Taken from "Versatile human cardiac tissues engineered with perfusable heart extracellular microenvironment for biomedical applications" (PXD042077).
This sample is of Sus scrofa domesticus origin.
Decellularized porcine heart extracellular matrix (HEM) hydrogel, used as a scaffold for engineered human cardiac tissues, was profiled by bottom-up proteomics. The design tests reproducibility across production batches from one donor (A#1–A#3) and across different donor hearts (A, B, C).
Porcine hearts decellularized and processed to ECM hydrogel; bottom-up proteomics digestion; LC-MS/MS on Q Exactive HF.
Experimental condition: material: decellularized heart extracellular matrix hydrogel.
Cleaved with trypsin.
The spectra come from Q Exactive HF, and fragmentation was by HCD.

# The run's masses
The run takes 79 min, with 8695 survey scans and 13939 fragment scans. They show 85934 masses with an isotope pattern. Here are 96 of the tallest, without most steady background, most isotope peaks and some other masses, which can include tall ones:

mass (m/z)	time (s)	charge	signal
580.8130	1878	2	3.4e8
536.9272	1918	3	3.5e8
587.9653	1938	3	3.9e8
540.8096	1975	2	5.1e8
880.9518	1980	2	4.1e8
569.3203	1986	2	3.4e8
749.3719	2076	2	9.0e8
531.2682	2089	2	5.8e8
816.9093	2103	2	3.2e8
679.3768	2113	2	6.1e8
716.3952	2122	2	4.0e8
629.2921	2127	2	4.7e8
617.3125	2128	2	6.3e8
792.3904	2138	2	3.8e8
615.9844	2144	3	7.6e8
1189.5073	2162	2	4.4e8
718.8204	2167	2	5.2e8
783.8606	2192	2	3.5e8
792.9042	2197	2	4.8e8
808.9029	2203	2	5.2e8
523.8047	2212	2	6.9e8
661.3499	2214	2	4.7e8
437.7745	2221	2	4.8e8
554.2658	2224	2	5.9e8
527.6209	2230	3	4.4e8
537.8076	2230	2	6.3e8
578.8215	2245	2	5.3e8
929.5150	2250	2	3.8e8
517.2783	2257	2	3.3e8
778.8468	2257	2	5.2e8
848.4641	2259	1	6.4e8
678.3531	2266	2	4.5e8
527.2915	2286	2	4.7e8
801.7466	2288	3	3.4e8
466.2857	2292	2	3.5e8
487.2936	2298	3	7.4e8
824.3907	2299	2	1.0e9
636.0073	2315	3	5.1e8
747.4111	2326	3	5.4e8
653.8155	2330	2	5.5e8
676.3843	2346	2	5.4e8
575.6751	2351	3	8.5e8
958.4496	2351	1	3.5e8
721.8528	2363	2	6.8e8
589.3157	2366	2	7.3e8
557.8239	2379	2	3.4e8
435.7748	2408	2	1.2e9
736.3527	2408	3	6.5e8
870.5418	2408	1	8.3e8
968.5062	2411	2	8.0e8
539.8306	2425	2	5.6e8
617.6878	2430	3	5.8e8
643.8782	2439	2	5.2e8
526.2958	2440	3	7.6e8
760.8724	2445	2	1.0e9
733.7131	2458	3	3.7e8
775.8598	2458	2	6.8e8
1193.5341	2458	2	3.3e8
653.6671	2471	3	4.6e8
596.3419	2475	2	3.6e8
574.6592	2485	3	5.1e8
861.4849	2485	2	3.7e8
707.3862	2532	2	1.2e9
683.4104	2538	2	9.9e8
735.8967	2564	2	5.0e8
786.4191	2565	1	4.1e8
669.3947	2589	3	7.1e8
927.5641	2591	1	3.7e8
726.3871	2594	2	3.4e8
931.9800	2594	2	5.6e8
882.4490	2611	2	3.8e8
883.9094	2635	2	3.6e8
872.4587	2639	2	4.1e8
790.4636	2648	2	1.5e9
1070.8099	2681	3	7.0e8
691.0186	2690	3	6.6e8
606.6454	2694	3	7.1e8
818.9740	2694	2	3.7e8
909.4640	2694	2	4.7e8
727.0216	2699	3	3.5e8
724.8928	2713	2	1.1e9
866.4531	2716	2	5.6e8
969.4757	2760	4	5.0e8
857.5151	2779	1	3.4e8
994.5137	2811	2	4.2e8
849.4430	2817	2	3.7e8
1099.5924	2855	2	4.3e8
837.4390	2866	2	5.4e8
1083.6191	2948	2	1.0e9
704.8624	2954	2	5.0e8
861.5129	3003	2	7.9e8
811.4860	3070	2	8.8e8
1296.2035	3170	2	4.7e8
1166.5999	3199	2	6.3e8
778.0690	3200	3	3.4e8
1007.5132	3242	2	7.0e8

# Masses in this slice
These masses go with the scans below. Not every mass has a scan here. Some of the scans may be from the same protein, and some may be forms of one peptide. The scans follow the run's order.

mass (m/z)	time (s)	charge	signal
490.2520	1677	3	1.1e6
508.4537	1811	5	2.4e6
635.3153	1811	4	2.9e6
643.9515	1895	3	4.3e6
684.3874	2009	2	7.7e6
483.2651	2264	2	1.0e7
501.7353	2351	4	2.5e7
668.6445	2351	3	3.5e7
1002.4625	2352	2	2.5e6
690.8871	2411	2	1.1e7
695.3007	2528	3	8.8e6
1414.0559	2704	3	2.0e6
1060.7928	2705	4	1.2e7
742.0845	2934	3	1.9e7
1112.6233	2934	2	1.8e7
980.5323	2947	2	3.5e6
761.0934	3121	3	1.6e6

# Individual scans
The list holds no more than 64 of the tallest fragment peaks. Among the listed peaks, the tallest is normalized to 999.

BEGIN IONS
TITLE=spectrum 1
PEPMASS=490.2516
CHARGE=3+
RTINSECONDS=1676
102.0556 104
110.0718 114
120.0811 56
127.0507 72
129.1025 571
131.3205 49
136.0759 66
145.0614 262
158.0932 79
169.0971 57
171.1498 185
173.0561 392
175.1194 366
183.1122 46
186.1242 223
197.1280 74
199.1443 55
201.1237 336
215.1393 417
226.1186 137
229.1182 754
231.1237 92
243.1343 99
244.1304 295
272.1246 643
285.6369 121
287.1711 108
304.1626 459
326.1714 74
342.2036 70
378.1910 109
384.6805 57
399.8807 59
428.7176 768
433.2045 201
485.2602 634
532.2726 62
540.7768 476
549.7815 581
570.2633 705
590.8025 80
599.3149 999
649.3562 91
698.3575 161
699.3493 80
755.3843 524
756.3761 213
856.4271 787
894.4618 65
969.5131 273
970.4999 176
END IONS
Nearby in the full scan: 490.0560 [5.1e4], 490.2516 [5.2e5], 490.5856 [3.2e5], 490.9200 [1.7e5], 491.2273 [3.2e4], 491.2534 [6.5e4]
Plausible peptides: {"DGVVEITGKHEER": "firm, 99%"}
Fragment ions:
ion	m/z
imm. E	102.0556
imm. H	110.0718
a2	145.0614
y1-NH3	158.0932
int(VV-CO)	171.1498
b2	173.0561
y1	175.1194
int(GK)	186.1242
int(IT-H2O)	197.1280
int(VV)	199.1443
int(VE-CO)	201.1237
int(IT)	215.1393
int(VE)	229.1182
int(EI)	243.1343
a3	244.1304
b3	272.1246
y4++	285.6369
int(TGK)	287.1711
y2	304.1626
int(VEI)	342.2036
y6++	378.1910
y10+++	399.8807
y7++	428.7176
y3	433.2045
y8++	485.2602
y9-H2O++	540.7768
y9++	549.7815
y4	570.2633
y10-NH3++	590.8025
y10++	599.3149
y5	698.3575
y6	755.3843
y7	856.4271
y8	969.5131

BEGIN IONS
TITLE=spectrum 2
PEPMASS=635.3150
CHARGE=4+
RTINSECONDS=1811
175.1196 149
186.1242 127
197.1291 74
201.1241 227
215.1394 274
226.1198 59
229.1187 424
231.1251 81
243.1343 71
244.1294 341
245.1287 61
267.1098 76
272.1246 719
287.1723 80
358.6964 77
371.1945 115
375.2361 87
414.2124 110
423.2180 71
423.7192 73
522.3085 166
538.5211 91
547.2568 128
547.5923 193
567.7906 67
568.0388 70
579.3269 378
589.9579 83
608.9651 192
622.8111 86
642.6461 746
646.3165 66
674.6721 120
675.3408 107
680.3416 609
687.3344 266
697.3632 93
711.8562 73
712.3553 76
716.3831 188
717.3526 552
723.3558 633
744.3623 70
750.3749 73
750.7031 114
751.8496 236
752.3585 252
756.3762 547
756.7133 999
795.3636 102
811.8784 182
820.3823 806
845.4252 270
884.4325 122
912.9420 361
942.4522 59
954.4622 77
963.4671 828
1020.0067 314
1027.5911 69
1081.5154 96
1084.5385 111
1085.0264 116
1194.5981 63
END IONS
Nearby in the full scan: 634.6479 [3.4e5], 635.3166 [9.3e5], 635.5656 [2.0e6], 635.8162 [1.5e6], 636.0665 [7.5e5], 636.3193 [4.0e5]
Relative to scan 1, the neutral mass is about 1069.50 Da heavier. The peaks in common include that scan's b3 and y1. Shifted by that mass, divided by the ion's charge: scan 1's y4++ to 820.3823 (y13++ here), y6++ to 912.9420 (y15++ here), y7++ to 963.4671 (y16++ here), y8++ to 1020.0067 (y17++ here), y9++ to 1084.5385 (y18++ here).
Plausible peptides: {"DGVVEITGKHEERQDEHGFISR": "firm, 99%"}
Fragment ions:
ion	m/z
y1	175.1196
int(GK)	186.1242
int(IT-H2O)	197.1291
int(IS)	201.1241
int(IT)	215.1394
int(VE)	229.1187
int(EI)	243.1343
a3	244.1294
y2-NH3	245.1287
int(HE)	267.1098
b3	272.1246
int(TGK)	287.1723
y6++	358.6964
b4	371.1945
y3	375.2361
y7-H2O++	414.2124
y7++	423.2180
y7++ 13C	423.7192
y4	522.3085
y13+++	547.2568
y13+++ 13C	547.5923
y5	579.3269
y14+++	589.9579
y15+++	608.9651
y10++	622.8111
y16+++	642.6461
y17+++	680.3416
y11++	687.3344
y6	716.3831
b13-NH3++	717.3526
y18+++	723.3558
y12++	751.8496
y19+++	756.3762
y19+++ 13C	756.7133
y13-NH3++	811.8784
y13++	820.3823
y7	845.4252
y14++	884.4325
y15++	912.9420
y8-H2O	942.4522
y16-H2O++	954.4622
y16++	963.4671
y17++	1020.0067
y18++	1084.5385

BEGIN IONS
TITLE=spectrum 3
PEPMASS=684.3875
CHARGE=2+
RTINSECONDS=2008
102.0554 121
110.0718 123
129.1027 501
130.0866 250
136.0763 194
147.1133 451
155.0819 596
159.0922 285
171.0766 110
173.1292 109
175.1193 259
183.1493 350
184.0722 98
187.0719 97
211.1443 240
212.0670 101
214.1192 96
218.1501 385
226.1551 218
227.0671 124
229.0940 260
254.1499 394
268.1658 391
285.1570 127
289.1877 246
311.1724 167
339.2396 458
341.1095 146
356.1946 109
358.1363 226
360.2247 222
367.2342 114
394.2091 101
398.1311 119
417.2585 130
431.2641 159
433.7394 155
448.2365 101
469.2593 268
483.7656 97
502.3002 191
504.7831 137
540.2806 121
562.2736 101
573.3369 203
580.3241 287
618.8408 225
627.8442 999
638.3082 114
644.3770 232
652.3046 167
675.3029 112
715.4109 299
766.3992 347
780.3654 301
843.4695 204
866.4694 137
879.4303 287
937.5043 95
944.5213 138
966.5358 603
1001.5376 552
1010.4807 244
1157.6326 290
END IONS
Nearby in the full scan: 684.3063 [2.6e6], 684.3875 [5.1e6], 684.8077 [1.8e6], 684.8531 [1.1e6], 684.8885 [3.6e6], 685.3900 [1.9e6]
Plausible peptides: {"LPGVGTQAAAAAAAAK": "firm, 99%"}
Fragment ions:
ion	m/z
y1-H2O	129.1027
y1-NH3	130.0866
y1	147.1133
int(PG)	155.0819
a2	183.1493
b2	211.1443
int(GVG)	214.1192
y2	218.1501
int(PGV)	254.1499
b3	268.1658
int(AAAA)	285.1570
y3	289.1877
int(PGVG)	311.1724
a4	339.2396
y4	360.2247
b4	367.2342
y5	431.2641
y6	502.3002
int(PGVGTQ)	540.2806
y7	573.3369
y15-H2O++	618.8408
y15++	627.8442
y8	644.3770
y9	715.4109
y10	843.4695
b10	866.4694
b11	937.5043
y11	944.5213
y12	1001.5376
y14	1157.6326

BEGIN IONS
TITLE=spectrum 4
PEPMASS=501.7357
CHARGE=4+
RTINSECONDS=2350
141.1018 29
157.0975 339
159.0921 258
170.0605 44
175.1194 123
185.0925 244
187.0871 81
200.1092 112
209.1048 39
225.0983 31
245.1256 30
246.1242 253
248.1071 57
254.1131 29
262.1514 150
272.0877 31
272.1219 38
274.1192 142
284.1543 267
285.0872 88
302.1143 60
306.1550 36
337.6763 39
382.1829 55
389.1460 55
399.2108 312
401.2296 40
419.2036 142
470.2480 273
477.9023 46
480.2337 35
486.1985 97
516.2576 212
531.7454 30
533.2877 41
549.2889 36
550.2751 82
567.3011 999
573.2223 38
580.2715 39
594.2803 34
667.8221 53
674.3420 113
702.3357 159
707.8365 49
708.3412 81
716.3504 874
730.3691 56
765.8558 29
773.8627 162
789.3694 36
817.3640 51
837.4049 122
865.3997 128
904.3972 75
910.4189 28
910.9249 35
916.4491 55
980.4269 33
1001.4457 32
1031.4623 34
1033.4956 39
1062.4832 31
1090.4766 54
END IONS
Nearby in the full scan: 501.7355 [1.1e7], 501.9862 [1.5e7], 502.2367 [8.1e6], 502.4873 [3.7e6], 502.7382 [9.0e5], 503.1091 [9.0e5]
Plausible peptides: {"SPSWDPFRDWYPAHSR": "firm, 99%"}
Fragment ions:
ion	m/z
a2	157.0975
imm. W	159.0921
y1	175.1194
b2	185.0925
y3++	200.1092
int(AH)	209.1048
int(HS)	225.0983
y2-NH3	245.1256
int(SW-CO)	246.1242
b3-H2O	254.1131
y2	262.1514
b3	272.1219
int(SW)	274.1192
y5++	284.1543
int(WD)	302.1143
y7+++	306.1550
y3-NH3	382.1829
int(SWD)	389.1460
y3	399.2108
int(PFR)	401.2296
int(FRD)	419.2036
y4	470.2480
y11+++	477.9023
int(PSWD)	486.1985
int(DPFR)	516.2576
y5-H2O	549.2889
y5-NH3	550.2751
y5	567.3011
y10++	667.8221
int(PFRDW)	702.3357
y11-NH3++	707.8365
y11-NH3++ 13C	708.3412
y11++	716.3504
y6	730.3691
y12++	773.8627
int(PFRDWY)	865.3997
y14++	910.4189
y14++ 13C	910.9249
y7	916.4491
y8	1031.4623

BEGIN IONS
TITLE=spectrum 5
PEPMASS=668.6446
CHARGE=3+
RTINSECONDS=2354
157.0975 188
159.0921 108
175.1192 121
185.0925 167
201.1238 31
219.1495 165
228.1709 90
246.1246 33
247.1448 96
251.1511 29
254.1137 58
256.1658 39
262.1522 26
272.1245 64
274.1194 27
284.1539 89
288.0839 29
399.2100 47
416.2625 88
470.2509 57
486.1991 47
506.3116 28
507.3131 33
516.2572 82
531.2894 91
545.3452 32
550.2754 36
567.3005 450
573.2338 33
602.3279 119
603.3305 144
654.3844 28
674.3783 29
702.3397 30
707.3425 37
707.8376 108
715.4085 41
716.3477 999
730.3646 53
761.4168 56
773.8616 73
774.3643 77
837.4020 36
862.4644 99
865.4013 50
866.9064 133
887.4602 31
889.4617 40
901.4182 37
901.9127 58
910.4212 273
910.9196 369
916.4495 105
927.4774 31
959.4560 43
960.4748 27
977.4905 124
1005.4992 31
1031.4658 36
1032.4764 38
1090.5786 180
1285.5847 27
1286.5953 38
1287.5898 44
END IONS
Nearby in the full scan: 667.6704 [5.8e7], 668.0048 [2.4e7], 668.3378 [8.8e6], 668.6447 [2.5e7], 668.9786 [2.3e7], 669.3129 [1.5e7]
The same neutral mass as scan 4, in a different charge state and at about the same time. Recurring here: that scan's y5, y5++, y6, y7, y8, y11++, y12++ and y14++.
Plausible peptides: {"SPSWDPFRDWYPAHSR": "firm, 99%"}
Fragment ions:
ion	m/z
a2	157.0975
imm. W	159.0921
y1	175.1192
b2	185.0925
int(SW-CO)	246.1246
b3-H2O	254.1137
y2	262.1522
b3	272.1245
int(SW)	274.1194
y5++	284.1539
y3	399.2100
y4	470.2509
int(PSWD)	486.1991
int(DPFR)	516.2572
y5-NH3	550.2754
y5	567.3005
b5	573.2338
int(PFRDW)	702.3397
y11-H2O++	707.3425
y11-NH3++	707.8376
y11++	716.3477
y6	730.3646
y12++	773.8616
y12++ 13C	774.3643
int(PFRDWY)	865.4013
y13++	866.9064
y14-H2O++	901.4182
y14-NH3++	901.9127
y14++	910.4212
y14++ 13C	910.9196
y7	916.4495
y8	1031.4658
y8 13C	1032.4764

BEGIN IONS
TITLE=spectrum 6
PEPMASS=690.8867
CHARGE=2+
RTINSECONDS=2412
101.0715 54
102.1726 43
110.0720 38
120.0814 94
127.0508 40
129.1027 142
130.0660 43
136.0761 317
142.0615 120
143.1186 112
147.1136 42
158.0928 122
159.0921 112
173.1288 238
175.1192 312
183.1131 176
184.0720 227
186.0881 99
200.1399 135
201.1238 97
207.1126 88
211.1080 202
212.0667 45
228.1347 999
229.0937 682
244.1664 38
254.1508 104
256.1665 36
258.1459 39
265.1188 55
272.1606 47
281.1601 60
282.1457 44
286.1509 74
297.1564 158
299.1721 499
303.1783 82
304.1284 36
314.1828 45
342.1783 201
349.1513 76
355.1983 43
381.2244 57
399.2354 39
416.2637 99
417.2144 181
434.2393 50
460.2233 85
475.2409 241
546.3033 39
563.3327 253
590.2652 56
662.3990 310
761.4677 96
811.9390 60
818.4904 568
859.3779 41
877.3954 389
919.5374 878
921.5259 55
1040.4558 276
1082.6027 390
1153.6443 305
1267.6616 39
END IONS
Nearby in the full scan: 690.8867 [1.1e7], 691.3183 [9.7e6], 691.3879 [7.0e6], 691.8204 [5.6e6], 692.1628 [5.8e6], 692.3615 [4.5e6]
Plausible peptides: {"LNAYTGVVFLQR": "firm, 99%"}
Fragment ions:
ion	m/z
imm. Q	101.0715
imm. F	120.0814
imm. Y	136.0761
y1-NH3	158.0928
y1	175.1192
int(NA)	186.0881
a2	200.1399
b2-NH3	211.1080
b2	228.1347
int(GVV)	256.1665
int(TGV)	258.1459
int(YT)	265.1188
b3-H2O	281.1601
b3-NH3	282.1457
y2-NH3	286.1509
b3	299.1721
y2	303.1783
int(NAY)	349.1513
y3-NH3	399.2354
y3	416.2637
y4-NH3	546.3033
y4	563.3327
y5	662.3990
y6	761.4677
y7	818.4904
y8	919.5374
y9	1082.6027
y10	1153.6443

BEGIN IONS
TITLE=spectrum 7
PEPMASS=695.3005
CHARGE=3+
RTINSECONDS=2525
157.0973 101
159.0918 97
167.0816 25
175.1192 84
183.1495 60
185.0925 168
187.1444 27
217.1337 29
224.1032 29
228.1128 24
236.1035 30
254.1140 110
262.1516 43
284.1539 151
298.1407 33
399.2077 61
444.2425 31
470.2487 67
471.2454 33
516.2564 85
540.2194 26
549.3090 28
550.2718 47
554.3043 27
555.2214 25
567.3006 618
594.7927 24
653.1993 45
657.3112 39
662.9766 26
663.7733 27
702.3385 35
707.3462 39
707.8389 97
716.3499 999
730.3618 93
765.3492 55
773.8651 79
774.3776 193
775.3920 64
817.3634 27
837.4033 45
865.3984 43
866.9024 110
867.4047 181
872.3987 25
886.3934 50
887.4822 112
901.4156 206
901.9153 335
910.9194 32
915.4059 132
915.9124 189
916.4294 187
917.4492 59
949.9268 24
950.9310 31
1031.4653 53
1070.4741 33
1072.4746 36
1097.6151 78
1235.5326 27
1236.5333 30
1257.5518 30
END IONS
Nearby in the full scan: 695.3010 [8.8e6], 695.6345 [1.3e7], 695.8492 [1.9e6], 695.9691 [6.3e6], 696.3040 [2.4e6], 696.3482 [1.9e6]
Against scan 4, this peptide measures about 79.97 Da heavier. The peaks in common include scan 4's y3, y4, y5, y5++, y6, y8, y11++ and y12++.
Plausible peptides: {"SPS[Phospho]WDPFRDWYPAHSR": "firm, 98%"}
Fragment ions:
ion	m/z
a2	157.0973
imm. W	159.0918
b2-H2O	167.0816
y1	175.1192
b2	185.0925
b3-H3PO4	254.1140
y2	262.1516
y5++	284.1539
y3	399.2077
y4	470.2487
int(DPFR)	516.2564
y5-NH3	550.2718
b5-H3PO4	555.2214
y5	567.3006
b5	653.1993
int(PFRDW)	702.3385
y11-H2O++	707.3462
y11-NH3++	707.8389
y11++	716.3499
y6	730.3618
y12-NH3++	765.3492
y12++	773.8651
int(PFRDWY)	865.3984
y13++	866.9024
y13++ 13C	867.4047
y14-H3PO4++	901.4156
y14-H3PO4++ 13C	901.9153
y8	1031.4653
b9-H3PO4	1070.4741

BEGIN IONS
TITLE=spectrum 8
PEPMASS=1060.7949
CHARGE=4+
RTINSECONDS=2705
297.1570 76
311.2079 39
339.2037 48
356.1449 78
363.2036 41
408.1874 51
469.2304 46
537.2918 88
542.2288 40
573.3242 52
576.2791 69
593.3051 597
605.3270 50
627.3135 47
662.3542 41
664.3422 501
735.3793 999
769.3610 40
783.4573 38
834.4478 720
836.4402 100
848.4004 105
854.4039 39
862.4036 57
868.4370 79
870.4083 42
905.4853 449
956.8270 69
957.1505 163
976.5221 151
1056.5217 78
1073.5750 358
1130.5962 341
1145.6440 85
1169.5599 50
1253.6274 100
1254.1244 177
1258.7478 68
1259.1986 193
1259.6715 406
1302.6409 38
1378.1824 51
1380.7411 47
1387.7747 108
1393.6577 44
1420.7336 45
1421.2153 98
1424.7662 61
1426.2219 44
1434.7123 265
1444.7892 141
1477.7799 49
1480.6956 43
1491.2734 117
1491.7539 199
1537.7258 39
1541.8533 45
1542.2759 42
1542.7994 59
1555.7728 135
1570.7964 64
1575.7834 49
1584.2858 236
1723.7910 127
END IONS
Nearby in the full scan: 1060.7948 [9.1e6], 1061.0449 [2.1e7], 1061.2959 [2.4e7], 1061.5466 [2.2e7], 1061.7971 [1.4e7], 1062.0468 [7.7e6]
Plausible peptides: {"LPEEWSQWLSHSGWPGYVRPLPPPAIEGPAAVAAPAYSR": "firm, 99%"}
Fragment ions:
ion	m/z
y5++	297.1570
int(PAAV)	339.2037
int(PEE)	356.1449
int(PPPA)	363.2036
y3-NH3	408.1874
b4	469.2304
y11++	537.2918
int(PEEW)	542.2288
y5-NH3	576.2791
y5	593.3051
int(PPPAIE)	605.3270
y6	664.3422
y7	735.3793
b13++	769.3610
y8	834.4478
b14++	862.4036
b22+++	868.4370
b7	870.4083
y9	905.4853
b25+++	956.8270
y10	976.5221
b28+++	1056.5217
y11	1073.5750
y12	1130.5962
b9	1169.5599
b21++	1253.6274
b21++ 13C	1254.1244
y25++	1259.1986
y27++	1380.7411
b11	1393.6577
b25-NH3++	1426.2219
b25++	1434.7123
b12	1480.6956
b26++	1491.2734
b13	1537.7258
b27++	1555.7728
b28-NH3++	1575.7834
b28++	1584.2858
b14	1723.7910

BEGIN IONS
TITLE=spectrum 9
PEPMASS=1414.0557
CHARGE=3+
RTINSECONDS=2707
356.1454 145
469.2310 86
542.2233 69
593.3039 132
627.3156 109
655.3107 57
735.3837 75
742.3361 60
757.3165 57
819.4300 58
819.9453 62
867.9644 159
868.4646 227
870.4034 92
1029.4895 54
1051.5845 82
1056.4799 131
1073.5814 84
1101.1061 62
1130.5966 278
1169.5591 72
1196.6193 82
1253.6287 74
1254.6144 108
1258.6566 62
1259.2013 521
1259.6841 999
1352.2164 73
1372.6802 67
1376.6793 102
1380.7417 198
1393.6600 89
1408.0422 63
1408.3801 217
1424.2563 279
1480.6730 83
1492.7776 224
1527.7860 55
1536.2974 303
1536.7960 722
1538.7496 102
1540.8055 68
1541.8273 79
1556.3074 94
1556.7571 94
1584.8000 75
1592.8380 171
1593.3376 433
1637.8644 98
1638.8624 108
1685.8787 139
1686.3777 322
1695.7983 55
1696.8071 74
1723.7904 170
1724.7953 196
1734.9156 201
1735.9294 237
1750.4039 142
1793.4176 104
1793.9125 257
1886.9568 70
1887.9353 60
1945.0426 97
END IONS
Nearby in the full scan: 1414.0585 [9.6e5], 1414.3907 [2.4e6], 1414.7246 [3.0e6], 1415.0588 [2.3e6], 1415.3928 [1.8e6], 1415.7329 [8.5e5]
Same neutral mass as scan 8, at another charge and at about the same time. The peaks in common include that scan's b14, b21++, y5, y7, y11, y12, y25++ and y27++.
Plausible peptides: {"LPEEWSQWLSHSGWPGYVRPLPPPAIEGPAAVAAPAYSR": "firm, 99%"}
Fragment ions:
ion	m/z
int(PEE)	356.1454
b4	469.2310
int(PEEW)	542.2233
y5	593.3039
a5	627.3156
b5	655.3107
y7	735.3837
b6	742.3361
int(PEEWSQ)	757.3165
y17++	819.4300
y18++	867.9644
y18++ 13C	868.4646
b7	870.4034
b8	1056.4799
y11	1073.5814
y12	1130.5966
b9	1169.5591
b21++	1253.6287
y25++	1259.2013
y26++	1352.2164
y27++	1380.7417
b11	1393.6600
precursor-H2O+++	1408.0422
precursor-NH3+++	1408.3801
y28++	1424.2563
b12	1480.6730
y29++	1492.7776
y30-NH3++	1527.7860
y30++	1536.2974
y30++ 13C	1536.7960
y16	1540.8055
y31++	1592.8380
y31++ 13C	1593.3376
y17	1637.8644
y17 13C	1638.8624
y32++	1685.8787
y32++ 13C	1686.3777
a14	1695.7983
a14 13C	1696.8071
b14	1723.7904
b14 13C	1724.7953
y18	1734.9156
y18 13C	1735.9294
y34++	1793.4176
y34++ 13C	1793.9125
y20	1945.0426

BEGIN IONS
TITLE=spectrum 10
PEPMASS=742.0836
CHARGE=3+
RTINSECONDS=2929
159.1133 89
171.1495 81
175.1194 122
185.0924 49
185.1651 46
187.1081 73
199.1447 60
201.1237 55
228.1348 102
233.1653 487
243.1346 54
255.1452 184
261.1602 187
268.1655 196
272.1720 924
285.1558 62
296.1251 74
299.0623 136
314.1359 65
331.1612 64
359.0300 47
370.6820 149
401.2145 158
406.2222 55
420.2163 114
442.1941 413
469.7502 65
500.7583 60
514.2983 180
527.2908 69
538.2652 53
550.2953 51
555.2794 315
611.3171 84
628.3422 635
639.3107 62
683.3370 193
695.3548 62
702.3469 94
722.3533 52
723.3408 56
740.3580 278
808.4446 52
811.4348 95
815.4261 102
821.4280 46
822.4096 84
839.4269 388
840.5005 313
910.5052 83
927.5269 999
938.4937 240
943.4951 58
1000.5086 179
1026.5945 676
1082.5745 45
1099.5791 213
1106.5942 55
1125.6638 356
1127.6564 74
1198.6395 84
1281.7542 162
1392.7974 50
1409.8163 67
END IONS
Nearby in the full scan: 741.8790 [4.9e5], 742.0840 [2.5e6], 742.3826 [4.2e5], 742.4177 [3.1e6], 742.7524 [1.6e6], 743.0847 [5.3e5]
Plausible peptides: {"FLPSEQIQGVVVSVINLEPR": "firm, 99%"}
Fragment ions:
ion	m/z
int(VS-CO)	159.1133
int(VV-CO)	171.1495
y1	175.1194
int(PS)	185.0924
int(VS)	187.1081
int(VV)	199.1447
int(IN)	228.1348
a2	233.1653
int(LE)	243.1346
y2-NH3	255.1452
b2	261.1602
y2	272.1720
int(QGV)	285.1558
int(PSE-H2O)	296.1251
int(PSE)	314.1359
y3	401.2145
int(PSEQ)	442.1941
y4	514.2983
int(PSEQI)	555.2794
y5-NH3	611.3171
y5	628.3422
int(PSEQIQ)	683.3370
b6	702.3469
b7	815.4261
y7	840.5005
y8-NH3	910.5052
y8	927.5269
b8	943.4951
b9	1000.5086
y9	1026.5945
b10	1099.5791
y10	1125.6638
b11	1198.6395
y12	1281.7542
y13-NH3	1392.7974
y13	1409.8163

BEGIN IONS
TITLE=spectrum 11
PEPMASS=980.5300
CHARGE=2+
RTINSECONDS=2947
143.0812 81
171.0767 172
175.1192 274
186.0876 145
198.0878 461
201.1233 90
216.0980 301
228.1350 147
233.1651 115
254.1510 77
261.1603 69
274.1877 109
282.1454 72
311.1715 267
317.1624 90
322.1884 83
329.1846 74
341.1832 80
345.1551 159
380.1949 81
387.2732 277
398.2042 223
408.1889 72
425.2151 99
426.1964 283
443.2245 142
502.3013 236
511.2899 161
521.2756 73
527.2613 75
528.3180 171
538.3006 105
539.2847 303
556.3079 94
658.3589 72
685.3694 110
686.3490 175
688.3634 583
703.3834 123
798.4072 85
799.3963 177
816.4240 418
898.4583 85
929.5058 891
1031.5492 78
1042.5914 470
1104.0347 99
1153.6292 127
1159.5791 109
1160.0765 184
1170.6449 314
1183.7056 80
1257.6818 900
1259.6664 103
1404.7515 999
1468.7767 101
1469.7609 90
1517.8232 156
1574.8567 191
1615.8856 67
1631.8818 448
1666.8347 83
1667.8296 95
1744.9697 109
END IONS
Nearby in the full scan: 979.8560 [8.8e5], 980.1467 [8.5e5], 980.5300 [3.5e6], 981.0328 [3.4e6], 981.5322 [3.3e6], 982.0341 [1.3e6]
Plausible peptides: unknown

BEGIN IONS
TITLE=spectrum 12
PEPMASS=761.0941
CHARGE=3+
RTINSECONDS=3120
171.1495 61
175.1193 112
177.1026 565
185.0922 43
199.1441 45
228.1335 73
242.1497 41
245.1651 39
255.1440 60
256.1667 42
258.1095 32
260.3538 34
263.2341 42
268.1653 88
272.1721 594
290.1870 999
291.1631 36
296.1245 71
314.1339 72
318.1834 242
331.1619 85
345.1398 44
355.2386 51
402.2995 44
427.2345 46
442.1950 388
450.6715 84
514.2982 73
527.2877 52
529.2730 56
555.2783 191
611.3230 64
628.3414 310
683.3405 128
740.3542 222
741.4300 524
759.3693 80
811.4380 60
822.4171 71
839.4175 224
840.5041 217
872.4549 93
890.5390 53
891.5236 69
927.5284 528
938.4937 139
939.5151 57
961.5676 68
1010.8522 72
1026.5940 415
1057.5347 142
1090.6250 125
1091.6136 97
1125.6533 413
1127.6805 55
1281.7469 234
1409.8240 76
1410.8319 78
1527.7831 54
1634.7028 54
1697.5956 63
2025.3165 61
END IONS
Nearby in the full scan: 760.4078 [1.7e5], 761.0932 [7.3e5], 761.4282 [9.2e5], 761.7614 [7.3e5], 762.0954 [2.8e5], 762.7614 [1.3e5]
Against scan 10, the neutral mass is about 57.03 Da heavier. Recurring here: that scan's y4, y5, y7, y8, y9, y10, y12 and y13. Shifted by that mass: that scan's b2 to 318.1834, b6 to 759.3693, b7 to 872.4549, b9 to 1057.5347.
Plausible peptides: {"[Carbamidomethyl]-FLPSEQIQGVVVSVINLEPR": "tentative, 60%"}
Fragment ions:
ion	m/z
int(VV-CO)	171.1495
y1	175.1193
a1	177.1026
int(PS)	185.0922
int(VV)	199.1441
int(IN)	228.1335
int(QI)	242.1497
y2-NH3	255.1440
int(GVV)	256.1667
int(EQ)	258.1095
y2	272.1721
a2	290.1870
int(PSE-H2O)	296.1245
int(PSE)	314.1339
b2	318.1834
int(SEQ)	345.1398
int(QIQG)	427.2345
int(PSEQ)	442.1950
y4	514.2982
int(PSEQI)	555.2783
y5-NH3	611.3230
y5	628.3414
int(PSEQIQ)	683.3405
y6	741.4300
b6	759.3693
y7	840.5041
b7	872.4549
y8	927.5284
y9	1026.5940
b9	1057.5347
y10	1125.6533
y12	1281.7469
y13	1409.8240
y13 13C	1410.8319

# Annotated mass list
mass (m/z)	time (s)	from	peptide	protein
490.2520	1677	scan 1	DGVVEITGKHEER	HSPB1
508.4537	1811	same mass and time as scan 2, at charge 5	DGVVEITGKHEERQDEHGFISR	HSPB1
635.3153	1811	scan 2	DGVVEITGKHEERQDEHGFISR	HSPB1
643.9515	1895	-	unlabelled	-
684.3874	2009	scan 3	LPGVGTQAAAAAAAAK	a variant or close relative of Elastin (A0A480N1Y7)
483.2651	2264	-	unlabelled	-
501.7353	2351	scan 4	SPSWDPFRDWYPAHSR	HSPB1
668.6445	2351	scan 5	SPSWDPFRDWYPAHSR	HSPB1
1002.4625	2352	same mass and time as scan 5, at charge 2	SPSWDPFRDWYPAHSR	HSPB1
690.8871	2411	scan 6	LNAYTGVVFLQR	FBLN2
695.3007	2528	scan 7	SPS[Phospho]WDPFRDWYPAHSR	HSPB1
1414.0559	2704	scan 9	LPEEWSQWLSHSGWPGYVRPLPPPAIEGPAAVAAPAYSR	HSPB1
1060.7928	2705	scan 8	LPEEWSQWLSHSGWPGYVRPLPPPAIEGPAAVAAPAYSR	HSPB1
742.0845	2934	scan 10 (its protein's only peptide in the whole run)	FLPSEQIQGVVVSVINLEPR	CILP (rests on one peptide)
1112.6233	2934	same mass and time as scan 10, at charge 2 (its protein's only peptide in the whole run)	FLPSEQIQGVVVSVINLEPR	CILP (rests on one peptide)
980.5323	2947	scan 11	unlabelled	-
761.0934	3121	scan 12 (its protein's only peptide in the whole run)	[Carbamidomethyl]-FLPSEQIQGVVVSVINLEPR (uncertain)	CILP, if the peptide is right (rests on one peptide)

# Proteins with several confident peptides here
- Scans 1, 2, 4, 5, 7, 8 and 9: 4 peptides of Heat shock protein beta-1 (HSPB1, Q5S1U1). These scans cover residues 13-28, 39-77 and 117-138 of its 207 residues.